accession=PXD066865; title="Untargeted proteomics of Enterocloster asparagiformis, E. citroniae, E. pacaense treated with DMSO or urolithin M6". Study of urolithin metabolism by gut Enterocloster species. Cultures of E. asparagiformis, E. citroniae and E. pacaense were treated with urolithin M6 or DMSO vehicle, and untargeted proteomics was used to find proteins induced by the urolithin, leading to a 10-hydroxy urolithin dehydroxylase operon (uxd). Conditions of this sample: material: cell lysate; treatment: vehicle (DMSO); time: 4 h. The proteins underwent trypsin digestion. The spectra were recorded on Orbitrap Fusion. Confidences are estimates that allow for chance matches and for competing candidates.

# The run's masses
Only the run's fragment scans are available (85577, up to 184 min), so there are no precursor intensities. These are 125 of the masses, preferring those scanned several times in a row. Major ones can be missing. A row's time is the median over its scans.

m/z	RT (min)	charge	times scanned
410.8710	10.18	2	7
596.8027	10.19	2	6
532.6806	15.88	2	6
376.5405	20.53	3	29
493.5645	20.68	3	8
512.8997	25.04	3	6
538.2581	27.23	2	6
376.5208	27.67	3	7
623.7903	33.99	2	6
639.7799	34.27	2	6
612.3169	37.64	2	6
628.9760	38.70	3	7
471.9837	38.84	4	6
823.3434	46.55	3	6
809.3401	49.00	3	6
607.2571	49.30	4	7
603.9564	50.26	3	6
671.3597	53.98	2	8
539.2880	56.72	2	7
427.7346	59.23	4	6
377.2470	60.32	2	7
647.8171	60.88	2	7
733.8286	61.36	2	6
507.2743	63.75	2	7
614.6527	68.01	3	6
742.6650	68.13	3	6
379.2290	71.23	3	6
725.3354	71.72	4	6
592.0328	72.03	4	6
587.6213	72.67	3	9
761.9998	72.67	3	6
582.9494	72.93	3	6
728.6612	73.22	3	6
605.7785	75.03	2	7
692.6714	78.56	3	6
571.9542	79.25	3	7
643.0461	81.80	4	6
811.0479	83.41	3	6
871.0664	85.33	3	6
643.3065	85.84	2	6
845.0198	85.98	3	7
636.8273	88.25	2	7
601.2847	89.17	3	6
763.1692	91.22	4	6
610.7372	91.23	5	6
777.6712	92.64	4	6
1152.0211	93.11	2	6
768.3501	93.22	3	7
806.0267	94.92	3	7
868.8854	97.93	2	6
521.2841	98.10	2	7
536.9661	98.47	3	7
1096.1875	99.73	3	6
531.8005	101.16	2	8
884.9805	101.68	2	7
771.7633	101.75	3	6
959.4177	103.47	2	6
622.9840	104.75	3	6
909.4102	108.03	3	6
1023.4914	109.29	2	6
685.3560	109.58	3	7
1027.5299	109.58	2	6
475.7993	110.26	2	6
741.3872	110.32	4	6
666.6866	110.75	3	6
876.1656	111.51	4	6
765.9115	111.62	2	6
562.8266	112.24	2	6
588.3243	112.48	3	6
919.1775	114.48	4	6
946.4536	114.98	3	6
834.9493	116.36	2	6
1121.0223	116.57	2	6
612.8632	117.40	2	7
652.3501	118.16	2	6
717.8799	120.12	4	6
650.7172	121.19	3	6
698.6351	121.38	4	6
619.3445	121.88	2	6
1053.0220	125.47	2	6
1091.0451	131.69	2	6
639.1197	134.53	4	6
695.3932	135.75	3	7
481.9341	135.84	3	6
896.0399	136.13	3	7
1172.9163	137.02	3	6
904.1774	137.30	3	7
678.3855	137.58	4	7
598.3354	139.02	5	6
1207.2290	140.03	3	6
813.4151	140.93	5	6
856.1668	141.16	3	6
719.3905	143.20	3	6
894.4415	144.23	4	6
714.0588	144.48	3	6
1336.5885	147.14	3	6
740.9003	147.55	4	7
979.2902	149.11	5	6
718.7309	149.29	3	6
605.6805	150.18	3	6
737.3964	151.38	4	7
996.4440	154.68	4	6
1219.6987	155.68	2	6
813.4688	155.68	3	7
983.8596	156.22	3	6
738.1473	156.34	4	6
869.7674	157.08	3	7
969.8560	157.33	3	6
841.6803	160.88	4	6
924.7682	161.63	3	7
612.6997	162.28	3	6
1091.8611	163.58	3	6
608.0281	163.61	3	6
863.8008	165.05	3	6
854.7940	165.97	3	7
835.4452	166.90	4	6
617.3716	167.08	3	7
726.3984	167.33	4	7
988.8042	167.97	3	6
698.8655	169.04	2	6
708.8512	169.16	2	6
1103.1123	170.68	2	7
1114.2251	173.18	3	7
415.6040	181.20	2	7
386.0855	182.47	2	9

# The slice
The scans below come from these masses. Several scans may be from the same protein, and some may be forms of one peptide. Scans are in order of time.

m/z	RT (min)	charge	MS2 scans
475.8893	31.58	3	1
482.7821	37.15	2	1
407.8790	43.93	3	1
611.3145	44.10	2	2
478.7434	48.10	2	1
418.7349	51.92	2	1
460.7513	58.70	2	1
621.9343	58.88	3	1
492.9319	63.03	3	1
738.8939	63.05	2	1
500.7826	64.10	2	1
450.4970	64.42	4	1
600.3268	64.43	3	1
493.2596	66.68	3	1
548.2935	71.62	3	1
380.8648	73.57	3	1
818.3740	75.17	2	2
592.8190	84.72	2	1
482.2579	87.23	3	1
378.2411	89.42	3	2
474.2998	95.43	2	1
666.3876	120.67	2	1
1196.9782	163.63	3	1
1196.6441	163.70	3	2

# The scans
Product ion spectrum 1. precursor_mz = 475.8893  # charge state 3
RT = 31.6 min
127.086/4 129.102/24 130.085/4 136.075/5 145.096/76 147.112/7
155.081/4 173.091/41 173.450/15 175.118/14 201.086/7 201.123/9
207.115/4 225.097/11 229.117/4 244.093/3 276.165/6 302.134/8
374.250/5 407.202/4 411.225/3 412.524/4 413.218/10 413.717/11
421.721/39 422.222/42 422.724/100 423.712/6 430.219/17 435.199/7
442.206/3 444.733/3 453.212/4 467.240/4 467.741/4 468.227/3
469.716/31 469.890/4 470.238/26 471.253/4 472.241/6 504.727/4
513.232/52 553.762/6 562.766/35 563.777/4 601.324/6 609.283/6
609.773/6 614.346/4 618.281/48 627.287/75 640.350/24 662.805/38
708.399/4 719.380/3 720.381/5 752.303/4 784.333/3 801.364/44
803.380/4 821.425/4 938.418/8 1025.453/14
Top hit: TAEVSHC[+58.0055]GIGHTR
Estimated confidence: 90%
Protein: Glutamine--fructose-6-phosphate aminotransferase [isomerizing] (glmS, A0ABV1D4V1, Enterocloster hominis)
Peak assignments:
127.086/4(?) 129.102/24(?) 130.085/4(?) 136.075/5(?) 145.096/76(a2) 147.112/7(?)
155.081/4(b2-H2O) 173.091/41(b2) 173.450/15(?) 175.118/14(y1) 201.086/7(int. AE) 201.123/9(int. EV-CO)
207.115/4(y3++) 225.097/11(int. SH) 229.117/4(int. EV) 244.093/3(?) 276.165/6(y2) 302.134/8(b3)
374.250/5(?) 407.202/4(?) 411.225/3(?) 412.524/4(?) 413.218/10(y3) 413.717/11(?)
421.721/39(?) 422.222/42(?) 422.724/100(?) 423.712/6(?) 430.219/17(?) 435.199/7(?)
442.206/3(y12+++) 444.733/3(?) 453.212/4(?) 467.240/4(?) 467.741/4(?) 468.227/3(?)
469.716/31(y8++) 469.890/4(parent-H2O+++) 470.238/26(?) 471.253/4(?) 472.241/6(?) 504.727/4(?)
513.232/52(y9++) 553.762/6(y10-H2O++) 562.766/35(y10++) 563.777/4(?) 601.324/6(?) 609.283/6(?)
609.773/6(?) 614.346/4(?) 618.281/48(y11-H2O++) 627.287/75(y11++) 640.350/24(y6) 662.805/38(y12++)
708.399/4(?) 719.380/3(?) 720.381/5(?) 752.303/4(?) 784.333/3(y7-NH3) 801.364/44(y7)
803.380/4(?) 821.425/4(?) 938.418/8(y8) 1025.453/14(y9)

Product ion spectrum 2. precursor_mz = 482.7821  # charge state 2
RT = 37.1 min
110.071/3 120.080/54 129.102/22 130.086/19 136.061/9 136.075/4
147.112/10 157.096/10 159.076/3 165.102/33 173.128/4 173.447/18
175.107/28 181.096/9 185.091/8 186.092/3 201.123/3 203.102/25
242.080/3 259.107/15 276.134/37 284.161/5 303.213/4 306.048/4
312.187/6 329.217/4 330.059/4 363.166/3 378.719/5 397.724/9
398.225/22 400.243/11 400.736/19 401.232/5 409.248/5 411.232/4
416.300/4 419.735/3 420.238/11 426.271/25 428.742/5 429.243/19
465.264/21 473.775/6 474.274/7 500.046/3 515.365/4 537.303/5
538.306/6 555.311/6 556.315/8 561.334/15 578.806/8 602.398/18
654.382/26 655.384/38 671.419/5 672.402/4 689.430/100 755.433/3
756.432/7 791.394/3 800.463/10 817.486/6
Top hit: FQSSVIRK
Estimated confidence: 99%
Protein: Cytidylate kinase (CLOSTASPAR_05674, C0D8S5, [Clostridium] asparagiforme)
Peak assignments:
110.071/3(?) 120.080/54(imm. F) 129.102/22(y1-H2O) 130.086/19(y1-NH3) 136.061/9(?) 136.075/4(?)
147.112/10(y1) 157.096/10(?) 159.076/3(?) 165.102/33(?) 173.128/4(?) 173.447/18(?)
175.107/28(?) 181.096/9(?) 185.091/8(?) 186.092/3(?) 201.123/3(?) 203.102/25(?)
242.080/3(?) 259.107/15(b2-NH3) 276.134/37(b2) 284.161/5(?) 303.213/4(y2) 306.048/4(?)
312.187/6(?) 329.217/4(?) 330.059/4(?) 363.166/3(b3) 378.719/5(?) 397.724/9(?)
398.225/22(?) 400.243/11(y7-H2O++) 400.736/19(y7-NH3++) 401.232/5(?) 409.248/5(y7++) 411.232/4(?)
416.300/4(y3) 419.735/3(?) 420.238/11(?) 426.271/25(?) 428.742/5(?) 429.243/19(?)
465.264/21(?) 473.775/6(parent-H2O++) 474.274/7(parent-H2O++ M+1) 500.046/3(?) 515.365/4(y4) 537.303/5(?)
538.306/6(?) 555.311/6(?) 556.315/8(?) 561.334/15(?) 578.806/8(?) 602.398/18(y5)
654.382/26(?) 655.384/38(?) 671.419/5(y6-H2O) 672.402/4(y6-NH3) 689.430/100(y6) 755.433/3(?)
756.432/7(?) 791.394/3(?) 800.463/10(y7-NH3) 817.486/6(y7)

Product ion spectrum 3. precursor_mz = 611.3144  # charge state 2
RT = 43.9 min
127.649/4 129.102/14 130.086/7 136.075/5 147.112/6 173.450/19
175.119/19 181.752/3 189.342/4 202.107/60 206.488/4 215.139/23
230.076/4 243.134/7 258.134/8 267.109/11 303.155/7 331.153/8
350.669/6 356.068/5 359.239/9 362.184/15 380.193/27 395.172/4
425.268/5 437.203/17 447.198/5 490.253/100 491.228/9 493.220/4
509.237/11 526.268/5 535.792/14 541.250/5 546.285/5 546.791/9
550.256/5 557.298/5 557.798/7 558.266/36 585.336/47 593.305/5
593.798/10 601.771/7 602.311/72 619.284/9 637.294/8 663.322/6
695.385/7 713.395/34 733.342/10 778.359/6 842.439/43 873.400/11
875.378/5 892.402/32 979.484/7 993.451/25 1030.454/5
Top hit: EIHEQPEALR
Estimated confidence: 99%
Protein: Glutamine--fructose-6-phosphate aminotransferase [isomerizing] (glmS, A0ABV1D4V1, Enterocloster hominis)
Peak assignments:
127.649/4(?) 129.102/14(?) 130.086/7(?) 136.075/5(?) 147.112/6(?) 173.450/19(?)
175.119/19(y1) 181.752/3(?) 189.342/4(?) 202.107/60(?) 206.488/4(?) 215.139/23(a2)
230.076/4(?) 243.134/7(b2) 258.134/8(?) 267.109/11(int. HE) 303.155/7(?) 331.153/8(?)
350.669/6(?) 356.068/5(?) 359.239/9(y3) 362.184/15(b3-H2O) 380.193/27(b3) 395.172/4(?)
425.268/5(?) 437.203/17(?) 447.198/5(?) 490.253/100(y8++) 491.228/9(b4-H2O) 493.220/4(?)
509.237/11(b4) 526.268/5(?) 535.792/14(?) 541.250/5(?) 546.285/5(?) 546.791/9(y9++)
550.256/5(?) 557.298/5(?) 557.798/7(?) 558.266/36(?) 585.336/47(y5) 593.305/5(?)
593.798/10(?) 601.771/7(?) 602.311/72(parent-H2O++) 619.284/9(b5-H2O) 637.294/8(b5) 663.322/6(?)
695.385/7(y6-H2O) 713.395/34(y6) 733.342/10(?) 778.359/6(?) 842.439/43(y7) 873.400/11(?)
875.378/5(?) 892.402/32(?) 979.484/7(?) 993.451/25(?) 1030.454/5(?)

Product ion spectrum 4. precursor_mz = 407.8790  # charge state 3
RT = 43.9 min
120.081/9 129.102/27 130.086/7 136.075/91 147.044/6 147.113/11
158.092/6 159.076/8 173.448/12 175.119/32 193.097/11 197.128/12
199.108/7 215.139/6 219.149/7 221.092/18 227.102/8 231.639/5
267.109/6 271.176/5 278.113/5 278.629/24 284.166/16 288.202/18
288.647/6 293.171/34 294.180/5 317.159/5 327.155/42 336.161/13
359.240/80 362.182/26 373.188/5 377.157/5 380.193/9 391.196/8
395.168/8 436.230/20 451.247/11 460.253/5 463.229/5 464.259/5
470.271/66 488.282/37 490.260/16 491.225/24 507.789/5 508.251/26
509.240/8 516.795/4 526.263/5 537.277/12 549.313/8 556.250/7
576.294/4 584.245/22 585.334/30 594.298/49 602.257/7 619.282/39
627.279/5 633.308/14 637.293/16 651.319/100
The same neutral mass as scan 3, in a different charge state and at about the same time. Recurring here: scan 3's b3, b4, b5, y1, y3 and y5.
Top hit: EIHEQPEALR
Estimated confidence: 99%
Protein: Glutamine--fructose-6-phosphate aminotransferase [isomerizing] (glmS, A0ABV1D4V1, Enterocloster hominis)
Peak assignments:
120.081/9(?) 129.102/27(?) 130.086/7(?) 136.075/91(?) 147.044/6(?) 147.113/11(?)
158.092/6(y1-NH3) 159.076/8(?) 173.448/12(?) 175.119/32(y1) 193.097/11(?) 197.128/12(?)
199.108/7(int. PE-CO) 215.139/6(a2) 219.149/7(?) 221.092/18(?) 227.102/8(int. PE) 231.639/5(?)
267.109/6(int. HE) 271.176/5(y2-NH3) 278.113/5(?) 278.629/24(?) 284.166/16(y5-H2O++) 288.202/18(y2)
288.647/6(?) 293.171/34(y5++) 294.180/5(?) 317.159/5(?) 327.155/42(?) 336.161/13(?)
359.240/80(y3) 362.182/26(b3-H2O) 373.188/5(?) 377.157/5(int. HEQ-H2O) 380.193/9(b3) 391.196/8(?)
395.168/8(int. HEQ) 436.230/20(?) 451.247/11(?) 460.253/5(?) 463.229/5(?) 464.259/5(?)
470.271/66(y4-H2O) 488.282/37(y4) 490.260/16(?) 491.225/24(b4-H2O) 507.789/5(?) 508.251/26(int. IHEQ)
509.240/8(b4) 516.795/4(?) 526.263/5(?) 537.277/12(?) 549.313/8(?) 556.250/7(?)
576.294/4(?) 584.245/22(?) 585.334/30(y5) 594.298/49(?) 602.257/7(?) 619.282/39(b5-H2O)
627.279/5(?) 633.308/14(?) 637.293/16(b5) 651.319/100(?)
Likely also present: YGGTGGFR (2+, m/z 407.70): b2 221.09, b3 278.11, y4 436.23, y5 537.28, y6 594.30, y7 651.32

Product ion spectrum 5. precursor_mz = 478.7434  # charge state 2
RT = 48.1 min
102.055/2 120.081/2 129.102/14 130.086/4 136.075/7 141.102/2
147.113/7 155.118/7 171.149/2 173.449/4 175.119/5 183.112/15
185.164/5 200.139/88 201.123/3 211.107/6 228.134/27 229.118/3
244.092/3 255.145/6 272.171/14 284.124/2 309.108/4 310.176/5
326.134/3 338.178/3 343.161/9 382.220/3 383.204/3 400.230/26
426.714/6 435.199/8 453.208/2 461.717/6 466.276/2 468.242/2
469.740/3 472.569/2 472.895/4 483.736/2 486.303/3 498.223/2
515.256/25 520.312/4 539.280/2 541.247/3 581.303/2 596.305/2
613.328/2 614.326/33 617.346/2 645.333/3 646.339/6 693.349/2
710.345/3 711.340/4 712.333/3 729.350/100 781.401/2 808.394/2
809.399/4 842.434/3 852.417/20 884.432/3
Top hit: NLDVDQPR
Estimated confidence: 99%
Protein: Glutamine--fructose-6-phosphate aminotransferase [isomerizing] (glmS, A0ABV1D4V1, Enterocloster hominis)
Peak assignments:
102.055/2(?) 120.081/2(?) 129.102/14(?) 130.086/4(?) 136.075/7(?) 141.102/2(?)
147.113/7(?) 155.118/7(?) 171.149/2(?) 173.449/4(?) 175.119/5(y1) 183.112/15(?)
185.164/5(?) 200.139/88(a2) 201.123/3(int. LD-CO) 211.107/6(b2-NH3) 228.134/27(b2) 229.118/3(int. LD)
244.092/3(int. DQ) 255.145/6(y2-NH3) 272.171/14(y2) 284.124/2(?) 309.108/4(?) 310.176/5(?)
326.134/3(b3-NH3) 338.178/3(?) 343.161/9(b3) 382.220/3(y3-H2O) 383.204/3(y3-NH3) 400.230/26(y3)
426.714/6(?) 435.199/8(?) 453.208/2(?) 461.717/6(?) 466.276/2(?) 468.242/2(?)
469.740/3(parent-H2O++) 472.569/2(?) 472.895/4(?) 483.736/2(?) 486.303/3(?) 498.223/2(?)
515.256/25(y4) 520.312/4(?) 539.280/2(?) 541.247/3(?) 581.303/2(?) 596.305/2(?)
613.328/2(?) 614.326/33(y5) 617.346/2(?) 645.333/3(?) 646.339/6(?) 693.349/2(?)
710.345/3(?) 711.340/4(y6-H2O) 712.333/3(?) 729.350/100(y6) 781.401/2(?) 808.394/2(?)
809.399/4(?) 842.434/3(y7) 852.417/20(?) 884.432/3(?)

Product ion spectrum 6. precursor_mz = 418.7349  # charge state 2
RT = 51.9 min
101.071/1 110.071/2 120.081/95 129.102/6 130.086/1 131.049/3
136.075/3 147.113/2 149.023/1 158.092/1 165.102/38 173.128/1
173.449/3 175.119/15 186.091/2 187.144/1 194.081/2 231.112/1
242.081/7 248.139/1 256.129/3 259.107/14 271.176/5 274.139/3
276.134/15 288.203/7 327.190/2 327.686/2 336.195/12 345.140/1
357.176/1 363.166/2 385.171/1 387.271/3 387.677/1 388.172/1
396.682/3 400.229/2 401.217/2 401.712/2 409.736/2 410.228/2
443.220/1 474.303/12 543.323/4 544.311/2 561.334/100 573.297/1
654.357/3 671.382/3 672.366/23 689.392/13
Against scan 2, this peptide measures about 128.09 Da lighter. Shared peaks include that scan's b2 and b3. Shifted by that mass: that scan's y2 to 175.12 (y1 here), y3 to 288.20 (y2 here), y4 to 387.27 (y3 here), y5 to 474.30 (y4 here), y6 to 561.33 (y5 here).
Top hit: FQSSVIR
Estimated confidence: 99%
Protein: Cytidylate kinase (CLOSTASPAR_05674, C0D8S5, [Clostridium] asparagiforme)
Peak assignments:
101.071/1(imm. Q) 110.071/2(?) 120.081/95(imm. F) 129.102/6(?) 130.086/1(?) 131.049/3(?)
136.075/3(?) 147.113/2(?) 149.023/1(?) 158.092/1(y1-NH3) 165.102/38(?) 173.128/1(?)
173.449/3(?) 175.119/15(y1) 186.091/2(?) 187.144/1(?) 194.081/2(?) 231.112/1(?)
242.081/7(?) 248.139/1(a2) 256.129/3(int. SSV-H2O) 259.107/14(b2-NH3) 271.176/5(y2-NH3) 274.139/3(int. SSV)
276.134/15(b2) 288.203/7(y2) 327.190/2(?) 327.686/2(?) 336.195/12(y6-H2O++) 345.140/1(?)
357.176/1(?) 363.166/2(b3) 385.171/1(?) 387.271/3(y3) 387.677/1(?) 388.172/1(?)
396.682/3(?) 400.229/2(?) 401.217/2(?) 401.712/2(?) 409.736/2(?) 410.228/2(?)
443.220/1(?) 474.303/12(y4) 543.323/4(y5-H2O) 544.311/2(y5-NH3) 561.334/100(y5) 573.297/1(?)
654.357/3(?) 671.382/3(y6-H2O) 672.366/23(y6-NH3) 689.392/13(y6)

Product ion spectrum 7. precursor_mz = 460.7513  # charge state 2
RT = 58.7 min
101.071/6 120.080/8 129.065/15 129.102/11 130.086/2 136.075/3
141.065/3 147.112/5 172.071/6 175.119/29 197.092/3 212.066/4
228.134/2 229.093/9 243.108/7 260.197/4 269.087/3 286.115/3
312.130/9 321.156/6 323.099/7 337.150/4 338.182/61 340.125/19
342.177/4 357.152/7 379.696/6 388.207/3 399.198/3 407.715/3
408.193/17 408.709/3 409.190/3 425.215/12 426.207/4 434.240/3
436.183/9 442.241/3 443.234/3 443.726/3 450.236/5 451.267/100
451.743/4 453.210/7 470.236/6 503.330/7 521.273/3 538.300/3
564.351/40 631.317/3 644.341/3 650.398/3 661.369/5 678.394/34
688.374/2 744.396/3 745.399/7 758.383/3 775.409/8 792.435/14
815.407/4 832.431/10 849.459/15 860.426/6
Top hit: AGNNLLYR
Estimated confidence: 99%
Protein: Cytidylate kinase (CLOSTASPAR_05674, C0D8S5, [Clostridium] asparagiforme)
Peak assignments:
101.071/6(a2) 120.080/8(?) 129.065/15(b2) 129.102/11(?) 130.086/2(?) 136.075/3(imm. Y)
141.065/3(?) 147.112/5(?) 172.071/6(int. GN) 175.119/29(y1) 197.092/3(?) 212.066/4(?)
228.134/2(int. NL) 229.093/9(int. NN) 243.108/7(b3) 260.197/4(?) 269.087/3(?) 286.115/3(int. GNN)
312.130/9(?) 321.156/6(y2-NH3) 323.099/7(?) 337.150/4(?) 338.182/61(y2) 340.125/19(b4-NH3)
342.177/4(int. NNL) 357.152/7(b4) 379.696/6(?) 388.207/3(y6-NH3++) 399.198/3(int. GNNL) 407.715/3(?)
408.193/17(?) 408.709/3(?) 409.190/3(?) 425.215/12(?) 426.207/4(?) 434.240/3(y3-NH3)
436.183/9(?) 442.241/3(a5) 443.234/3(?) 443.726/3(?) 450.236/5(?) 451.267/100(y3)
451.743/4(parent-H2O++) 453.210/7(b5-NH3) 470.236/6(b5) 503.330/7(?) 521.273/3(?) 538.300/3(?)
564.351/40(y4) 631.317/3(?) 644.341/3(?) 650.398/3(?) 661.369/5(y5-NH3) 678.394/34(y5)
688.374/2(?) 744.396/3(?) 745.399/7(?) 758.383/3(?) 775.409/8(y6-NH3) 792.435/14(y6)
815.407/4(?) 832.431/10(y7-NH3) 849.459/15(y7) 860.426/6(?)

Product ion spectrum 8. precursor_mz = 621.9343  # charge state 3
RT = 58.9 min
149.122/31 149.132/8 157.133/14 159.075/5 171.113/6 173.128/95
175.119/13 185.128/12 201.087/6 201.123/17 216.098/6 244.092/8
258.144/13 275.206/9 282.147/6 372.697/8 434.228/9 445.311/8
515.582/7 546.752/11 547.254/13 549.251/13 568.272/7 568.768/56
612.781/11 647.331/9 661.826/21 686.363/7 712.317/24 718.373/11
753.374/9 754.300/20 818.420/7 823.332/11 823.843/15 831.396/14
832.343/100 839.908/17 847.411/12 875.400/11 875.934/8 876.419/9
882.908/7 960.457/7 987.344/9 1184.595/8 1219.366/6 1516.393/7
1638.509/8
Top hit: no confident match

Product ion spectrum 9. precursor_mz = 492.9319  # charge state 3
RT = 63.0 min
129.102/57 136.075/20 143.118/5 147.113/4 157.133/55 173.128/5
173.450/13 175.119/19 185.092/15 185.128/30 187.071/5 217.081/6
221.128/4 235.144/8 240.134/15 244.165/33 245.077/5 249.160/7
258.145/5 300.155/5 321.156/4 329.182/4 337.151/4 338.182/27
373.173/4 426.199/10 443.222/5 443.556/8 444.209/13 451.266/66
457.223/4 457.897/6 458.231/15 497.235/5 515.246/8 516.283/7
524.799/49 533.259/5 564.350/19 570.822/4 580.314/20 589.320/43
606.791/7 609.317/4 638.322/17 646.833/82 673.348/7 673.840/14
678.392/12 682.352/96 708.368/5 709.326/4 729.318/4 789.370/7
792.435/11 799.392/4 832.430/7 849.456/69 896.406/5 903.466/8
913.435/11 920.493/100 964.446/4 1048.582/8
Relative to scan 7, the neutral mass is about 556.29 Da heavier. Recurring here: that scan's y1, y2, y3, y4, y5, y6 and y7. Moved by the same mass: scan 7's b3 to 799.39 (b8 here), b4 to 913.44 (b9 here).
Top hit: LADEKAGNNLLYR
Estimated confidence: 99%
Protein: Cytidylate kinase (CLOSTASPAR_05674, C0D8S5, [Clostridium] asparagiforme)
Peak assignments:
129.102/57(?) 136.075/20(imm. Y) 143.118/5(?) 147.113/4(?) 157.133/55(a2) 173.128/5(?)
173.450/13(?) 175.119/19(y1) 185.092/15(?) 185.128/30(b2) 187.071/5(int. AD) 217.081/6(int. DE-CO)
221.128/4(?) 235.144/8(?) 240.134/15(int. EK-H2O) 244.165/33(?) 245.077/5(int. DE) 249.160/7(?)
258.145/5(int. EK) 300.155/5(b3) 321.156/4(y2-NH3) 329.182/4(int. EKA) 337.151/4(?) 338.182/27(y2)
373.173/4(int. DEK) 426.199/10(?) 443.222/5(?) 443.556/8(?) 444.209/13(int. ADEK) 451.266/66(y3)
457.223/4(b9++) 457.897/6(?) 458.231/15(?) 497.235/5(?) 515.246/8(?) 516.283/7(y9-NH3++)
524.799/49(y9++) 533.259/5(?) 564.350/19(y4) 570.822/4(?) 580.314/20(y10-H2O++) 589.320/43(y10++)
606.791/7(?) 609.317/4(?) 638.322/17(y11-NH3++) 646.833/82(y11++) 673.348/7(y12-H2O++) 673.840/14(y12-NH3++)
678.392/12(y5) 682.352/96(y12++) 708.368/5(?) 709.326/4(?) 729.318/4(?) 789.370/7(?)
792.435/11(y6) 799.392/4(b8) 832.430/7(y7-NH3) 849.456/69(y7) 896.406/5(b9-NH3) 903.466/8(y8-NH3)
913.435/11(b9) 920.493/100(y8) 964.446/4(?) 1048.582/8(y9)

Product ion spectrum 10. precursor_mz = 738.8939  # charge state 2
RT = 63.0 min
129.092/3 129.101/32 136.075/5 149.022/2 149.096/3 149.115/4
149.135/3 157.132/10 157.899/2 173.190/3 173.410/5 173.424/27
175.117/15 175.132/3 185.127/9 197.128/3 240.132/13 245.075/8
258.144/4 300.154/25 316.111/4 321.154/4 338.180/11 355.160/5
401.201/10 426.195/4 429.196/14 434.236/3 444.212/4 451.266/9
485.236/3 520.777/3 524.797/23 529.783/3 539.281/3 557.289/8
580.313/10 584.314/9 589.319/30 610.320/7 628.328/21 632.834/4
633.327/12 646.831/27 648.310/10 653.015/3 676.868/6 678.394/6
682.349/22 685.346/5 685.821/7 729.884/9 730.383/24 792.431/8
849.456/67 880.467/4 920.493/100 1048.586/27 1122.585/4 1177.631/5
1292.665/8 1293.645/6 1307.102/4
Same neutral mass as scan 9, at another charge and at about the same time. Recurring here: that scan's y6, y7, y8, y9, y9++, y10++, y11++ and y12++.
Top hit: LADEKAGNNLLYR
Estimated confidence: 99%
Protein: Cytidylate kinase (CLOSTASPAR_05674, C0D8S5, [Clostridium] asparagiforme)
Peak assignments:
129.092/3(?) 129.101/32(?) 136.075/5(imm. Y) 149.022/2(?) 149.096/3(?) 149.115/4(?)
149.135/3(?) 157.132/10(a2) 157.899/2(?) 173.190/3(?) 173.410/5(?) 173.424/27(?)
175.117/15(y1) 175.132/3(?) 185.127/9(b2) 197.128/3(?) 240.132/13(int. EK-H2O) 245.075/8(int. DE)
258.144/4(int. EK) 300.154/25(b3) 316.111/4(int. ADE) 321.154/4(y2-NH3) 338.180/11(y2) 355.160/5(?)
401.201/10(a4) 426.195/4(?) 429.196/14(b4) 434.236/3(y3-NH3) 444.212/4(?) 451.266/9(y3)
485.236/3(?) 520.777/3(?) 524.797/23(y9++) 529.783/3(?) 539.281/3(b5-H2O) 557.289/8(b5)
580.313/10(y10-H2O++) 584.314/9(?) 589.319/30(y10++) 610.320/7(b6-H2O) 628.328/21(b6) 632.834/4(?)
633.327/12(?) 646.831/27(y11++) 648.310/10(?) 653.015/3(?) 676.868/6(?) 678.394/6(y5)
682.349/22(y12++) 685.346/5(b7) 685.821/7(?) 729.884/9(parent-H2O++) 730.383/24(parent-NH3++) 792.431/8(y6)
849.456/67(y7) 880.467/4(?) 920.493/100(y8) 1048.586/27(y9) 1122.585/4(b11-NH3) 1177.631/5(y10)
1292.665/8(y11) 1293.645/6(?) 1307.102/4(?)

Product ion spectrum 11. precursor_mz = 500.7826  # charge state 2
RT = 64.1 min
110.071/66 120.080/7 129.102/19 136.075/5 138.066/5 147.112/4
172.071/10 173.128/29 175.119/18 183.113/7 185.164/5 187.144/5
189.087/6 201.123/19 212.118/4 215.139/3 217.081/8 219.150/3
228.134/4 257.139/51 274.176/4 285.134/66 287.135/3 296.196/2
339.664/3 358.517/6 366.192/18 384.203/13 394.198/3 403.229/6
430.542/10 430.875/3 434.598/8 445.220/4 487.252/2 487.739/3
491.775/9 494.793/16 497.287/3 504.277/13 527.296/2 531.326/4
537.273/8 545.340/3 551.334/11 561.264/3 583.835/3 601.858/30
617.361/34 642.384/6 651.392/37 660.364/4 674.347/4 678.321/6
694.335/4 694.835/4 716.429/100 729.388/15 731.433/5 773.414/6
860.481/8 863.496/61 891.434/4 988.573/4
Top hit: HFVITVER
Estimated confidence: 99%
Protein: Cytidylate kinase (CLOSTASPAR_05674, C0D8S5, [Clostridium] asparagiforme)
Peak assignments:
110.071/66(imm. H) 120.080/7(imm. F) 129.102/19(?) 136.075/5(?) 138.066/5(?) 147.112/4(?)
172.071/10(?) 173.128/29(int. TV-CO) 175.119/18(y1) 183.113/7(int. TV-H2O) 185.164/5(?) 187.144/5(int. IT-CO)
189.087/6(?) 201.123/19(int. TV) 212.118/4(?) 215.139/3(int. IT) 217.081/8(?) 219.150/3(?)
228.134/4(?) 257.139/51(a2) 274.176/4(?) 285.134/66(b2) 287.135/3(y2-NH3) 296.196/2(?)
339.664/3(?) 358.517/6(?) 366.192/18(b3-H2O) 384.203/13(b3) 394.198/3(?) 403.229/6(y3)
430.542/10(?) 430.875/3(?) 434.598/8(?) 445.220/4(?) 487.252/2(y4-NH3) 487.739/3(?)
491.775/9(parent-H2O++) 494.793/16(?) 497.287/3(b4) 504.277/13(y4) 527.296/2(?) 531.326/4(?)
537.273/8(?) 545.340/3(?) 551.334/11(?) 561.264/3(?) 583.835/3(?) 601.858/30(?)
617.361/34(y5) 642.384/6(?) 651.392/37(?) 660.364/4(?) 674.347/4(?) 678.321/6(?)
694.335/4(?) 694.835/4(?) 716.429/100(y6) 729.388/15(?) 731.433/5(?) 773.414/6(?)
860.481/8(?) 863.496/61(y7) 891.434/4(?) 988.573/4(?)

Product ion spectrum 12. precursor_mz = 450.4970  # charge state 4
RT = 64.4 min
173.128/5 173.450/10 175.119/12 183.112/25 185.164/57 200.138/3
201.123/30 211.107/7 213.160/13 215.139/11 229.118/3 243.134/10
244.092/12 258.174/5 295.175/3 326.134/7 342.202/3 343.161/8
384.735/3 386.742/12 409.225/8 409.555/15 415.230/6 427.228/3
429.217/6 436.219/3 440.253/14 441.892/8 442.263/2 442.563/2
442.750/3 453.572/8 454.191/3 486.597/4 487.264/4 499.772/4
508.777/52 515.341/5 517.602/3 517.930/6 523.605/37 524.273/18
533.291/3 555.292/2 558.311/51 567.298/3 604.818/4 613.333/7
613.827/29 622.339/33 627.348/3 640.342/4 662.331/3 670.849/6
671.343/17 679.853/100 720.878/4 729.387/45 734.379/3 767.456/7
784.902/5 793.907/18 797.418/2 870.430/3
Top hit: VIEVDQVDEKEALRR
Estimated confidence: 99%
Protein: Cytidylate kinase (CLOSTASPAR_05674, C0D8S5, [Clostridium] asparagiforme)
Peak assignments:
173.128/5(?) 173.450/10(?) 175.119/12(y1) 183.112/25(?) 185.164/57(a2) 200.138/3(?)
201.123/30(int. EV-CO) 211.107/7(int. EV-H2O) 213.160/13(b2) 215.139/11(int. IE-CO) 229.118/3(int. EV) 243.134/10(int. IE)
244.092/12(int. DQ) 258.174/5(y4++) 295.175/3(?) 326.134/7(?) 342.202/3(b3) 343.161/8(int. VDQ)
384.735/3(?) 386.742/12(y6++) 409.225/8(?) 409.555/15(?) 415.230/6(y10+++) 427.228/3(?)
429.217/6(?) 436.219/3(?) 440.253/14(?) 441.892/8(?) 442.263/2(y7-H2O++) 442.563/2(?)
442.750/3(y7-NH3++) 453.572/8(y11+++) 454.191/3(?) 486.597/4(y12+++) 487.264/4(?) 499.772/4(y8-H2O++)
508.777/52(y8++) 515.341/5(y4) 517.602/3(?) 517.930/6(?) 523.605/37(?) 524.273/18(?)
533.291/3(?) 555.292/2(?) 558.311/51(y9++) 567.298/3(y14+++) 604.818/4(?) 613.333/7(y10-H2O++)
613.827/29(y10-NH3++) 622.339/33(y10++) 627.348/3(?) 640.342/4(?) 662.331/3(?) 670.849/6(y11-H2O++)
671.343/17(y11-NH3++) 679.853/100(y11++) 720.878/4(y12-NH3++) 729.387/45(y12++) 734.379/3(?) 767.456/7(?)
784.902/5(y13-H2O++) 793.907/18(y13++) 797.418/2(?) 870.430/3(?)

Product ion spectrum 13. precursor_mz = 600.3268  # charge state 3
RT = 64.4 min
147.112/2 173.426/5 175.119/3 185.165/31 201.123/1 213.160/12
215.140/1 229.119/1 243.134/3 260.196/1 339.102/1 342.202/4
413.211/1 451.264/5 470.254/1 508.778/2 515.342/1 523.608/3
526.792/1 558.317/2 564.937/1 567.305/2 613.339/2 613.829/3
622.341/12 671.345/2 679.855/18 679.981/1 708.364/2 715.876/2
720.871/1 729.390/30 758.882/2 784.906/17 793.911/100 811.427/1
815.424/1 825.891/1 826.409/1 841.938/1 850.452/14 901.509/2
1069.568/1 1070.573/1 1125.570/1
Same neutral mass as scan 12, at another charge and at about the same time. The peaks in common include scan 12's y4, y8++, y9++, y10++, y11++, y12++, y13++ and y14+++.
Top hit: VIEVDQVDEKEALRR
Estimated confidence: 99%
Protein: Cytidylate kinase (CLOSTASPAR_05674, C0D8S5, [Clostridium] asparagiforme)
Peak assignments:
147.112/2(?) 173.426/5(?) 175.119/3(y1) 185.165/31(a2) 201.123/1(int. EV-CO) 213.160/12(b2)
215.140/1(int. IE-CO) 229.119/1(int. EV) 243.134/3(int. IE) 260.196/1(?) 339.102/1(?) 342.202/4(b3)
413.211/1(?) 451.264/5(y7++) 470.254/1(?) 508.778/2(y8++) 515.342/1(y4) 523.608/3(?)
526.792/1(?) 558.317/2(y9++) 564.937/1(?) 567.305/2(y14+++) 613.339/2(y10-H2O++) 613.829/3(y10-NH3++)
622.341/12(y10++) 671.345/2(y11-NH3++) 679.855/18(y11++) 679.981/1(?) 708.364/2(?) 715.876/2(?)
720.871/1(y12-NH3++) 729.390/30(y12++) 758.882/2(?) 784.906/17(y13-H2O++) 793.911/100(y13++) 811.427/1(?)
815.424/1(?) 825.891/1(?) 826.409/1(?) 841.938/1(y14-NH3++) 850.452/14(y14++) 901.509/2(?)
1069.568/1(?) 1070.573/1(?) 1125.570/1(?)

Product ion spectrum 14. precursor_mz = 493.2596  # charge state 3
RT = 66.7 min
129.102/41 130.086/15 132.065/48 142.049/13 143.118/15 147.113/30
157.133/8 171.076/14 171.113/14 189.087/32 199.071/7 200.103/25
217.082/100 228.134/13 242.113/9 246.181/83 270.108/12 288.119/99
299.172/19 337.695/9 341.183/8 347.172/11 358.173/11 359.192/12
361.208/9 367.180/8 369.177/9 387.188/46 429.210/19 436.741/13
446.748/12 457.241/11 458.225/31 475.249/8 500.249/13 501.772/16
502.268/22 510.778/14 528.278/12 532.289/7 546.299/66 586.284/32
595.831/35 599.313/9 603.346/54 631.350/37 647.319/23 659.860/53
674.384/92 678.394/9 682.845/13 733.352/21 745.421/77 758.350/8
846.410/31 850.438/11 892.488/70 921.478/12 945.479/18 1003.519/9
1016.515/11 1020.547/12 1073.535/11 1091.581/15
Against scan 9, the neutral mass is about 0.98 Da heavier. Recurring here: scan 9's y5. Moved by the same mass, divided by the ion's charge: scan 9's y7 to 850.44, y8 to 921.48, y11++ to 647.32, y12++ to 682.85.
Top hit: LADEKAGN[Deamidated]NLLYR
Estimated confidence: 60%
Protein: Cytidylate kinase (CLOSTASPAR_05674, C0D8S5, [Clostridium] asparagiforme), if the peptide is right
Peak assignments:
129.102/41(?) 130.086/15(?) 132.065/48(?) 142.049/13(?) 143.118/15(?) 147.113/30(?)
157.133/8(a2) 171.076/14(?) 171.113/14(?) 189.087/32(?) 199.071/7(?) 200.103/25(?)
217.082/100(?) 228.134/13(?) 242.113/9(?) 246.181/83(?) 270.108/12(?) 288.119/99(?)
299.172/19(?) 337.695/9(?) 341.183/8(?) 347.172/11(?) 358.173/11(?) 359.192/12(?)
361.208/9(?) 367.180/8(?) 369.177/9(?) 387.188/46(?) 429.210/19(?) 436.741/13(?)
446.748/12(?) 457.241/11(?) 458.225/31(?) 475.249/8(?) 500.249/13(?) 501.772/16(?)
502.268/22(?) 510.778/14(?) 528.278/12(?) 532.289/7(?) 546.299/66(?) 586.284/32(?)
595.831/35(?) 599.313/9(?) 603.346/54(?) 631.350/37(?) 647.319/23(y11++) 659.860/53(?)
674.384/92(?) 678.394/9(y5) 682.845/13(y12++) 733.352/21(?) 745.421/77(?) 758.350/8(?)
846.410/31(?) 850.438/11(y7) 892.488/70(?) 921.478/12(y8) 945.479/18(?) 1003.519/9(?)
1016.515/11(?) 1020.547/12(?) 1073.535/11(?) 1091.581/15(?)

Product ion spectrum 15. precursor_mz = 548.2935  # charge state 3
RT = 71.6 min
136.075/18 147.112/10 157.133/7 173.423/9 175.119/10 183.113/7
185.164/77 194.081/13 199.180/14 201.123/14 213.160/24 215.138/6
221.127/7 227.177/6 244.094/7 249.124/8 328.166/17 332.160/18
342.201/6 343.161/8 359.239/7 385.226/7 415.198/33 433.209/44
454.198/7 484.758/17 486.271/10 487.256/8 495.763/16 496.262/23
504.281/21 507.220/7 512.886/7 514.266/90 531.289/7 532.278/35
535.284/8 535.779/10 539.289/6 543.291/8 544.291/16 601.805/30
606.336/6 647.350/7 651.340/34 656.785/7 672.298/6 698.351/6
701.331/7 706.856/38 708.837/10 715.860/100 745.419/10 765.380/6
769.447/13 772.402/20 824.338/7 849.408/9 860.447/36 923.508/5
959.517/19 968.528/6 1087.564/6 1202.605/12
Relative to scan 13, this peptide measures about 156.10 Da lighter. Shared peaks include scan 13's b2, b3 and y1. Moved by the same mass, divided by the ion's charge: that scan's y4 to 359.24 (y3 here), y10++ to 544.29 (y9++ here), y11++ to 601.81 (y10++ here), y12++ to 651.34 (y11++ here), y13++ to 715.86 (y12++ here).
Top hit: VIEVDQVDEKEALR
Estimated confidence: 99%
Protein: Cytidylate kinase (CLOSTASPAR_05674, C0D8S5, [Clostridium] asparagiforme)
Peak assignments:
136.075/18(?) 147.112/10(?) 157.133/7(?) 173.423/9(?) 175.119/10(y1) 183.113/7(?)
185.164/77(a2) 194.081/13(?) 199.180/14(?) 201.123/14(?) 213.160/24(b2) 215.138/6(?)
221.127/7(?) 227.177/6(?) 244.094/7(int. DQ) 249.124/8(?) 328.166/17(?) 332.160/18(?)
342.201/6(b3) 343.161/8(int. VDQ) 359.239/7(y3) 385.226/7(?) 415.198/33(?) 433.209/44(?)
454.198/7(?) 484.758/17(?) 486.271/10(?) 487.256/8(?) 495.763/16(?) 496.262/23(?)
504.281/21(?) 507.220/7(?) 512.886/7(?) 514.266/90(?) 531.289/7(?) 532.278/35(?)
535.284/8(y9-H2O++) 535.779/10(y9-NH3++) 539.289/6(?) 543.291/8(?) 544.291/16(y9++) 601.805/30(y10++)
606.336/6(?) 647.350/7(?) 651.340/34(y11++) 656.785/7(?) 672.298/6(?) 698.351/6(?)
701.331/7(?) 706.856/38(y12-H2O++) 708.837/10(?) 715.860/100(y12++) 745.419/10(y6) 765.380/6(?)
769.447/13(?) 772.402/20(y13++) 824.338/7(?) 849.408/9(?) 860.447/36(y7) 923.508/5(?)
959.517/19(y8) 968.528/6(?) 1087.564/6(y9) 1202.605/12(y10)

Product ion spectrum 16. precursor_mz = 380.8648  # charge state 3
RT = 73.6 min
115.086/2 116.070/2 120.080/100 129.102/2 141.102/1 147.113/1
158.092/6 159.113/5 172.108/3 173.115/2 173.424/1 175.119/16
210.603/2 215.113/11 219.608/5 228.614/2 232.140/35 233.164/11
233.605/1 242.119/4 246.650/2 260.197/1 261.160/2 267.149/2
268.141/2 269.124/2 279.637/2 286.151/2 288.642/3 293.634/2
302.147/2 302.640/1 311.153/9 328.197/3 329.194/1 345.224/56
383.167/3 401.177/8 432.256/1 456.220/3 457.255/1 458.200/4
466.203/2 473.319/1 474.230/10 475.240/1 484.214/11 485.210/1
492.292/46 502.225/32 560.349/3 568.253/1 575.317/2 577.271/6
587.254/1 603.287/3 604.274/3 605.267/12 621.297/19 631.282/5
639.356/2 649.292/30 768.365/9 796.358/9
Top hit: ERDTFFIGR
Estimated confidence: 99%
Protein: Glutamine--fructose-6-phosphate aminotransferase [isomerizing] (glmS, A0ABV1D4V1, Enterocloster hominis)
Peak assignments:
115.086/2(?) 116.070/2(?) 120.080/100(imm. F) 129.102/2(?) 141.102/1(?) 147.113/1(?)
158.092/6(y1-NH3) 159.113/5(?) 172.108/3(?) 173.115/2(y3++) 173.424/1(?) 175.119/16(y1)
210.603/2(?) 215.113/11(y2-NH3) 219.608/5(?) 228.614/2(?) 232.140/35(y2) 233.164/11(int. FI-CO)
233.605/1(?) 242.119/4(?) 246.650/2(y4++) 260.197/1(?) 261.160/2(int. FI) 267.149/2(?)
268.141/2(b2-H2O) 269.124/2(b2-NH3) 279.637/2(?) 286.151/2(b2) 288.642/3(?) 293.634/2(?)
302.147/2(?) 302.640/1(?) 311.153/9(?) 328.197/3(y3-NH3) 329.194/1(?) 345.224/56(y3)
383.167/3(b3-H2O) 401.177/8(b3) 432.256/1(?) 456.220/3(?) 457.255/1(?) 458.200/4(?)
466.203/2(?) 473.319/1(?) 474.230/10(a4) 475.240/1(?) 484.214/11(b4-H2O) 485.210/1(?)
492.292/46(y4) 502.225/32(b4) 560.349/3(?) 568.253/1(?) 575.317/2(?) 577.271/6(?)
587.254/1(?) 603.287/3(?) 604.274/3(?) 605.267/12(?) 621.297/19(a5) 631.282/5(b5-H2O)
639.356/2(y5) 649.292/30(b5) 768.365/9(a6) 796.358/9(b6)

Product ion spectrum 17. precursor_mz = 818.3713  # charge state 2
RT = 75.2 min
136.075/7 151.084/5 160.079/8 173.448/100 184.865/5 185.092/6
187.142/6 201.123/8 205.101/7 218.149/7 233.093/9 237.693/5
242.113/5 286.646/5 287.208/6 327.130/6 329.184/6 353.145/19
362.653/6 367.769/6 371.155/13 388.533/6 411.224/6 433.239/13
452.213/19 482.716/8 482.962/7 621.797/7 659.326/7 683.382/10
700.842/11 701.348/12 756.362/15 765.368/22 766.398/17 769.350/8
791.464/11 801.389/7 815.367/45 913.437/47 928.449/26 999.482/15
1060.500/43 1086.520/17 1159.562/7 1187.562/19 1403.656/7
Top hit: MTSETSAIGEQYYR
Estimated confidence: 90%
Protein: Cytidylate kinase (CLOSTASPAR_05674, C0D8S5, [Clostridium] asparagiforme)
Peak assignments:
136.075/7(imm. Y) 151.084/5(?) 160.079/8(?) 173.448/100(?) 184.865/5(?) 185.092/6(?)
187.142/6(?) 201.123/8(?) 205.101/7(a2) 218.149/7(?) 233.093/9(b2) 237.693/5(?)
242.113/5(?) 286.646/5(?) 287.208/6(?) 327.130/6(?) 329.184/6(?) 353.145/19(?)
362.653/6(?) 367.769/6(?) 371.155/13(?) 388.533/6(?) 411.224/6(?) 433.239/13(?)
452.213/19(?) 482.716/8(?) 482.962/7(?) 621.797/7(?) 659.326/7(?) 683.382/10(?)
700.842/11(?) 701.348/12(?) 756.362/15(?) 765.368/22(?) 766.398/17(?) 769.350/8(?)
791.464/11(?) 801.389/7(?) 815.367/45(y6) 913.437/47(?) 928.449/26(y7) 999.482/15(y8)
1060.500/43(?) 1086.520/17(y9) 1159.562/7(?) 1187.562/19(y10) 1403.656/7(y12)

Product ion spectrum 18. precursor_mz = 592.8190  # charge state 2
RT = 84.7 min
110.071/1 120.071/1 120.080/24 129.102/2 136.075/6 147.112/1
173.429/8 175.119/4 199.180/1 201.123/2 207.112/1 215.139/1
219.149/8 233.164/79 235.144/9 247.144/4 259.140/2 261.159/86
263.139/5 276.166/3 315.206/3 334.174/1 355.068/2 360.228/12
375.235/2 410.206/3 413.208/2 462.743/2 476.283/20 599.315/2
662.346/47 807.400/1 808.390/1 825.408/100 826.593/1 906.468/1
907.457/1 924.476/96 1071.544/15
Top hit: IFVYADTVTR
Estimated confidence: 99%
Protein: Cytidylate kinase (CLOSTASPAR_05674, C0D8S5, [Clostridium] asparagiforme)
Peak assignments:
110.071/1(?) 120.071/1(?) 120.080/24(imm. F) 129.102/2(?) 136.075/6(imm. Y) 147.112/1(?)
173.429/8(?) 175.119/4(y1) 199.180/1(?) 201.123/2(int. TV) 207.112/1(?) 215.139/1(?)
219.149/8(int. FV-CO) 233.164/79(a2) 235.144/9(int. VY-CO) 247.144/4(int. FV) 259.140/2(y2-NH3) 261.159/86(b2)
263.139/5(int. VY) 276.166/3(y2) 315.206/3(?) 334.174/1(int. VYA) 355.068/2(?) 360.228/12(b3)
375.235/2(y3) 410.206/3(int. FVY) 413.208/2(y7++) 462.743/2(y8++) 476.283/20(y4) 599.315/2(?)
662.346/47(y6) 807.400/1(y7-H2O) 808.390/1(y7-NH3) 825.408/100(y7) 826.593/1(?) 906.468/1(y8-H2O)
907.457/1(y8-NH3) 924.476/96(y8) 1071.544/15(y9)

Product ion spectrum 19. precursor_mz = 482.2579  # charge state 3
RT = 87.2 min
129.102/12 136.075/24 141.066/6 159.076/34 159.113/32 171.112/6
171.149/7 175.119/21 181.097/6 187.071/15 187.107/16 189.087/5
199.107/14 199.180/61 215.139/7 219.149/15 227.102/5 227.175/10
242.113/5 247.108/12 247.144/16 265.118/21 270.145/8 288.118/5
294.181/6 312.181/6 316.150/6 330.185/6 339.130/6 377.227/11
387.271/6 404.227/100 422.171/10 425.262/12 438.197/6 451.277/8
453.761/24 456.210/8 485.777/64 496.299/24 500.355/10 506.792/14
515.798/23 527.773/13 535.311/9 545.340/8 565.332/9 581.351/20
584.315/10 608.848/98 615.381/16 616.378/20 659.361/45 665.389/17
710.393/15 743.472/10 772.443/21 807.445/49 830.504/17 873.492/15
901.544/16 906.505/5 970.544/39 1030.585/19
Top hit: EYFVVPEGHIVR
Estimated confidence: 95%
Protein: Glutamine--fructose-6-phosphate aminotransferase [isomerizing] (glmS, A0ABV1D4V1, Enterocloster hominis)
Peak assignments:
129.102/12(?) 136.075/24(imm. Y) 141.066/6(?) 159.076/34(?) 159.113/32(?) 171.112/6(?)
171.149/7(?) 175.119/21(y1) 181.097/6(?) 187.071/15(?) 187.107/16(?) 189.087/5(?)
199.107/14(?) 199.180/61(?) 215.139/7(?) 219.149/15(?) 227.102/5(?) 227.175/10(?)
242.113/5(?) 247.108/12(?) 247.144/16(?) 265.118/21(a2) 270.145/8(?) 288.118/5(?)
294.181/6(?) 312.181/6(?) 316.150/6(?) 330.185/6(?) 339.130/6(?) 377.227/11(?)
387.271/6(y3) 404.227/100(y7++) 422.171/10(b3-H2O) 425.262/12(?) 438.197/6(?) 451.277/8(?)
453.761/24(y8++) 456.210/8(?) 485.777/64(?) 496.299/24(?) 500.355/10(?) 506.792/14(?)
515.798/23(?) 527.773/13(?) 535.311/9(?) 545.340/8(?) 565.332/9(?) 581.351/20(y5)
584.315/10(?) 608.848/98(?) 615.381/16(?) 616.378/20(?) 659.361/45(?) 665.389/17(?)
710.393/15(y6) 743.472/10(?) 772.443/21(?) 807.445/49(y7) 830.504/17(?) 873.492/15(?)
901.544/16(?) 906.505/5(y8) 970.544/39(?) 1030.585/19(?)
Likely also present: DATSVPTIYALHR (3+, m/z 481.92): b2 187.07, b3 288.12, y3 425.26, y4 496.30, y5 659.36, y6 772.44, y7 873.49, y8 970.54

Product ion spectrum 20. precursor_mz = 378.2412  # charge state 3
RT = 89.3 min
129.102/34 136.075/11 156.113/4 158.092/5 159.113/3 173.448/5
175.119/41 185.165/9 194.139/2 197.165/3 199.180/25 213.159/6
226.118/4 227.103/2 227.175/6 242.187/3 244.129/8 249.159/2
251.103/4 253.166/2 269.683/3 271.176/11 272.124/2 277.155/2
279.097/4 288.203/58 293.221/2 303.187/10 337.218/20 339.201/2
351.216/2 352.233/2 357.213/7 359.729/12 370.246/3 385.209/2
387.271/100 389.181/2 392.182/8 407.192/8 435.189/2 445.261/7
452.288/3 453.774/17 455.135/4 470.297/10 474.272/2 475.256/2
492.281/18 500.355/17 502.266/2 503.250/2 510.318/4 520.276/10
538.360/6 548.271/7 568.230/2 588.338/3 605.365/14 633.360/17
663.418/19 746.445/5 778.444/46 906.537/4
Top hit: LIKDYLVLR
Estimated confidence: 99%
Protein: Cytidylate kinase (CLOSTASPAR_05674, C0D8S5, [Clostridium] asparagiforme)
Peak assignments:
129.102/34(?) 136.075/11(imm. Y) 156.113/4(?) 158.092/5(y1-NH3) 159.113/3(?) 173.448/5(?)
175.119/41(y1) 185.165/9(int. LV-CO) 194.139/2(y3++) 197.165/3(?) 199.180/25(a2) 213.159/6(int. LV)
226.118/4(?) 227.103/2(?) 227.175/6(b2) 242.187/3(int. IK) 244.129/8(int. KD) 249.159/2(int. YL-CO)
251.103/4(int. DY-CO) 253.166/2(?) 269.683/3(?) 271.176/11(y2-NH3) 272.124/2(?) 277.155/2(int. YL)
279.097/4(int. DY) 288.203/58(y2) 293.221/2(?) 303.187/10(?) 337.218/20(?) 339.201/2(?)
351.216/2(?) 352.233/2(?) 357.213/7(int. IKD) 359.729/12(?) 370.246/3(y3-NH3) 385.209/2(?)
387.271/100(y3) 389.181/2(?) 392.182/8(int. DYL) 407.192/8(int. KDY) 435.189/2(?) 445.261/7(y7-NH3++)
452.288/3(b4-H2O) 453.774/17(y7++) 455.135/4(?) 470.297/10(b4) 474.272/2(?) 475.256/2(?)
492.281/18(?) 500.355/17(y4) 502.266/2(?) 503.250/2(?) 510.318/4(y8++) 520.276/10(int. IKDY)
538.360/6(?) 548.271/7(?) 568.230/2(?) 588.338/3(?) 605.365/14(a5) 633.360/17(b5)
663.418/19(y5) 746.445/5(b6) 778.444/46(y6) 906.537/4(y7)

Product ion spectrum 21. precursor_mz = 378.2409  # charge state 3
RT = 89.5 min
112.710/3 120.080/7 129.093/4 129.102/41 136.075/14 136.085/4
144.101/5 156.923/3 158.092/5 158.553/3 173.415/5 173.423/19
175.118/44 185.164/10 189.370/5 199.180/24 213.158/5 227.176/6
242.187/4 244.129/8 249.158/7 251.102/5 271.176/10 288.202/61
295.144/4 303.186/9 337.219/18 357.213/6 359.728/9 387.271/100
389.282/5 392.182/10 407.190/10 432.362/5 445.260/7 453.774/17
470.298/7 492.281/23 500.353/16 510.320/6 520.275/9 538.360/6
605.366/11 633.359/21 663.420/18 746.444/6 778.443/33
The same precursor as scan 20 and at about the same time. The peaks in common include that scan's y1, y2, y3, y4, y5, y6, y7++ and y8++.
Top hit: LIKDYLVLR
Estimated confidence: 99%
Protein: Cytidylate kinase (CLOSTASPAR_05674, C0D8S5, [Clostridium] asparagiforme)
Peak assignments:
112.710/3(?) 120.080/7(?) 129.093/4(?) 129.102/41(?) 136.075/14(imm. Y) 136.085/4(?)
144.101/5(?) 156.923/3(?) 158.092/5(y1-NH3) 158.553/3(?) 173.415/5(?) 173.423/19(?)
175.118/44(y1) 185.164/10(int. LV-CO) 189.370/5(?) 199.180/24(a2) 213.158/5(int. LV) 227.176/6(b2)
242.187/4(int. IK) 244.129/8(int. KD) 249.158/7(?) 251.102/5(?) 271.176/10(y2-NH3) 288.202/61(y2)
295.144/4(?) 303.186/9(?) 337.219/18(?) 357.213/6(int. IKD) 359.728/9(?) 387.271/100(y3)
389.282/5(?) 392.182/10(int. DYL) 407.190/10(int. KDY) 432.362/5(?) 445.260/7(y7-NH3++) 453.774/17(y7++)
470.298/7(b4) 492.281/23(?) 500.353/16(y4) 510.320/6(y8++) 520.275/9(int. IKDY) 538.360/6(?)
605.366/11(a5) 633.359/21(b5) 663.420/18(y5) 746.444/6(b6) 778.443/33(y6)

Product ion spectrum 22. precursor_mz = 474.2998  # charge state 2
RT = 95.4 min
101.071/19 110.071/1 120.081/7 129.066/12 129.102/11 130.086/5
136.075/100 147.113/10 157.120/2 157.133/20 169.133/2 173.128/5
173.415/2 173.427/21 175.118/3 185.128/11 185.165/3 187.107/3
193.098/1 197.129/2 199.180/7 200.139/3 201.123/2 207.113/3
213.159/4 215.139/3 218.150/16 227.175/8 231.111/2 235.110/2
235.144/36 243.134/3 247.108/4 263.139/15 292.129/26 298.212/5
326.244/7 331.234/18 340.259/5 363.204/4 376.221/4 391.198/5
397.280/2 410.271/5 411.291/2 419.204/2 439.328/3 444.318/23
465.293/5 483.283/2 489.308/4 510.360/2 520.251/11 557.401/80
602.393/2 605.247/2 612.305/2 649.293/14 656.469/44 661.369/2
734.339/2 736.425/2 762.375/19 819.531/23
Top hit: GAYVILLAK
Estimated confidence: 99%
Protein: Glutamine--fructose-6-phosphate aminotransferase [isomerizing] (glmS, A0ABV1D4V1, Enterocloster hominis)
Peak assignments:
101.071/19(a2) 110.071/1(?) 120.081/7(?) 129.066/12(b2) 129.102/11(y1-H2O) 130.086/5(y1-NH3)
136.075/100(imm. Y) 147.113/10(y1) 157.120/2(?) 157.133/20(int. LA-CO) 169.133/2(?) 173.128/5(?)
173.415/2(?) 173.427/21(?) 175.118/3(?) 185.128/11(int. LA) 185.165/3(int. VI-CO) 187.107/3(?)
193.098/1(?) 197.129/2(?) 199.180/7(int. IL-CO) 200.139/3(y2-H2O) 201.123/2(y2-NH3) 207.113/3(?)
213.159/4(int. VI) 215.139/3(?) 218.150/16(y2) 227.175/8(int. IL) 231.111/2(?) 235.110/2(?)
235.144/36(int. YV-CO) 243.134/3(?) 247.108/4(?) 263.139/15(int. YV) 292.129/26(b3) 298.212/5(int. LLA)
326.244/7(int. VIL) 331.234/18(y3) 340.259/5(int. ILL) 363.204/4(a4) 376.221/4(int. YVI) 391.198/5(b4)
397.280/2(?) 410.271/5(y7++) 411.291/2(?) 419.204/2(?) 439.328/3(int. VILL) 444.318/23(y4)
465.293/5(parent-H2O++) 483.283/2(?) 489.308/4(int. YVIL) 510.360/2(?) 520.251/11(?) 557.401/80(y5)
602.393/2(?) 605.247/2(?) 612.305/2(?) 649.293/14(?) 656.469/44(y6) 661.369/2(?)
734.339/2(?) 736.425/2(?) 762.375/19(?) 819.531/23(y7)

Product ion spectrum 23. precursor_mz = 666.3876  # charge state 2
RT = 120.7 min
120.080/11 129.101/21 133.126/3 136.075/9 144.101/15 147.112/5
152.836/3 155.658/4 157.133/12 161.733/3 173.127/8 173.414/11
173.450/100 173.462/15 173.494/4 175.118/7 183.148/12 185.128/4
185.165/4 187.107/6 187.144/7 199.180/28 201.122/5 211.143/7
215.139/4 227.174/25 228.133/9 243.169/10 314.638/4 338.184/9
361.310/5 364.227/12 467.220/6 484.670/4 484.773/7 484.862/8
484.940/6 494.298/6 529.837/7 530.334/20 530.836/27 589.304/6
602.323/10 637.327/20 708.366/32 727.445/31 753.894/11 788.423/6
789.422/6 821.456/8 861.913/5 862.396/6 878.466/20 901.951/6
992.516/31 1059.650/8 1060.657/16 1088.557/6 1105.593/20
Top hit: LLLNGLAGLEYR
Estimated confidence: 99%
Protein: Glutamine--fructose-6-phosphate aminotransferase [isomerizing] (glmS, A0ABV1D4V1, Enterocloster hominis)
Peak assignments:
120.080/11(?) 129.101/21(?) 133.126/3(?) 136.075/9(imm. Y) 144.101/15(?) 147.112/5(?)
152.836/3(?) 155.658/4(?) 157.133/12(?) 161.733/3(?) 173.127/8(?) 173.414/11(?)
173.450/100(?) 173.462/15(?) 173.494/4(?) 175.118/7(y1) 183.148/12(?) 185.128/4(?)
185.165/4(?) 187.107/6(?) 187.144/7(?) 199.180/28(a2) 201.122/5(?) 211.143/7(?)
215.139/4(?) 227.174/25(b2) 228.133/9(?) 243.169/10(?) 314.638/4(?) 338.184/9(y2)
361.310/5(?) 364.227/12(?) 467.220/6(y3) 484.670/4(?) 484.773/7(?) 484.862/8(?)
484.940/6(?) 494.298/6(b5-NH3) 529.837/7(?) 530.334/20(?) 530.836/27(?) 589.304/6(?)
602.323/10(?) 637.327/20(y5) 708.366/32(y6) 727.445/31(?) 753.894/11(?) 788.423/6(?)
789.422/6(?) 821.456/8(y7) 861.913/5(?) 862.396/6(?) 878.466/20(y8) 901.951/6(?)
992.516/31(y9) 1059.650/8(?) 1060.657/16(?) 1088.557/6(y10-NH3) 1105.593/20(y10)

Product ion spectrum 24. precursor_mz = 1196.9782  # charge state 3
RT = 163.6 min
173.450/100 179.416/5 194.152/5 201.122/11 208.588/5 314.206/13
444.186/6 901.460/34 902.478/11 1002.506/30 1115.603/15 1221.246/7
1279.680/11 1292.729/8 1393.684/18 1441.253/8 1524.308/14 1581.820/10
Top hit: TVILNPAPAPDRLPDELLGLVDYLTPNETELAK via the M+1 peak
Estimated confidence: 60%
Protein: Ribokinase (rbsK, C0D4B7, [Clostridium] asparagiforme), if the peptide is right
Peak assignments:
173.450/100(?) 179.416/5(?) 194.152/5(?) 201.122/11(b2) 208.588/5(?) 314.206/13(b3)
444.186/6(?) 901.460/34(y8) 902.478/11(?) 1002.506/30(y9) 1115.603/15(y10) 1221.246/7(?)
1279.680/11(?) 1292.729/8(?) 1393.684/18(y12) 1441.253/8(b27-NH3++) 1524.308/14(y28++) 1581.820/10(?)

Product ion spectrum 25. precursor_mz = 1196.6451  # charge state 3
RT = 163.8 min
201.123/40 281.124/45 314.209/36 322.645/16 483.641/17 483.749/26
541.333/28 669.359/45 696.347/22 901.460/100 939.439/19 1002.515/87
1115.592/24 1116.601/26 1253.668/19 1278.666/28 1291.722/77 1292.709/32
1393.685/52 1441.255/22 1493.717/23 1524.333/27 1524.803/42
Top hit: TVILNPAPAPDRLPDELLGLVDYLTPNETELAK
Estimated confidence: 90%
Protein: Ribokinase (rbsK, C0D4B7, [Clostridium] asparagiforme)
Peak assignments:
201.123/40(b2) 281.124/45(?) 314.209/36(b3) 322.645/16(?) 483.641/17(?) 483.749/26(?)
541.333/28(b5) 669.359/45(?) 696.347/22(?) 901.460/100(y8) 939.439/19(?) 1002.515/87(y9)
1115.592/24(y10) 1116.601/26(y10 M+1) 1253.668/19(?) 1278.666/28(y11) 1291.722/77(?) 1292.709/32(?)
1393.685/52(y12) 1441.255/22(b27-NH3++) 1493.717/23(?) 1524.333/27(?) 1524.803/42(?)

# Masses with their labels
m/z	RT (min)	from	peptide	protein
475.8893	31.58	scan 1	TAEVSHC[+58.0055]GIGHTR	glmS
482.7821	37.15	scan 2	FQSSVIRK	Cytidylate kinase (C0D8S5)
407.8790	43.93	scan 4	EIHEQPEALR	glmS
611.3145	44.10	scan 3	EIHEQPEALR	glmS
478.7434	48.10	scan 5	NLDVDQPR	glmS
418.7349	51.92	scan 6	FQSSVIR	Cytidylate kinase (C0D8S5)
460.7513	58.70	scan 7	AGNNLLYR	Cytidylate kinase (C0D8S5)
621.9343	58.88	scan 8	unknown	-
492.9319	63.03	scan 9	LADEKAGNNLLYR	Cytidylate kinase (C0D8S5)
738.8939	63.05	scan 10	LADEKAGNNLLYR	Cytidylate kinase (C0D8S5)
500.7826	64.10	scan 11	HFVITVER	Cytidylate kinase (C0D8S5)
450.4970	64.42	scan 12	VIEVDQVDEKEALRR	Cytidylate kinase (C0D8S5)
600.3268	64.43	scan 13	VIEVDQVDEKEALRR	Cytidylate kinase (C0D8S5)
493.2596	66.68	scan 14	LADEKAGN[Deamidated]NLLYR (uncertain)	Cytidylate kinase (C0D8S5), if the peptide is right
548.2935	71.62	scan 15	VIEVDQVDEKEALR	Cytidylate kinase (C0D8S5)
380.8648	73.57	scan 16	ERDTFFIGR	glmS
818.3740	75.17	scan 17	MTSETSAIGEQYYR	Cytidylate kinase (C0D8S5)
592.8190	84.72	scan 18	IFVYADTVTR	Cytidylate kinase (C0D8S5)
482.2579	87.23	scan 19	EYFVVPEGHIVR	glmS
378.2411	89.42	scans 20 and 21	LIKDYLVLR	Cytidylate kinase (C0D8S5)
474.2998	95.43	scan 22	GAYVILLAK	glmS
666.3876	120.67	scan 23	LLLNGLAGLEYR	glmS
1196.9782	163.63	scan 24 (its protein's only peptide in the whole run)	TVILNPAPAPDRLPDELLGLVDYLTPNETELAK via the M+1 peak (uncertain)	rbsK, if the peptide is right (rests on one peptide)
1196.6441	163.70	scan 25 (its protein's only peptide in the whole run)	TVILNPAPAPDRLPDELLGLVDYLTPNETELAK	rbsK (rests on one peptide)

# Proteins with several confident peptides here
- Scans 1, 3, 4, 5, 16, 19, 22 and 23: 7 peptides of Glutamine--fructose-6-phosphate aminotransferase [isomerizing] (glmS, A0ABV1D4V1, Enterocloster hominis). These scans cover residues 16-27, 62-74, 203-214, 256-265, 464-472, 540-548 and 592-599 of its 608 residues.
- Scans 2, 6, 7, 9, 10, 11, 12, 13, 15, 17, 18, 20 and 21: 10 peptides of Cytidylate kinase (CLOSTASPAR_05674, C0D8S5, [Clostridium] asparagiforme). These scans cover residues 5-12, 41-67, 95-102, 130-139, 143-157 and 200-208 of its 212 residues. Scan 14 may belong here too.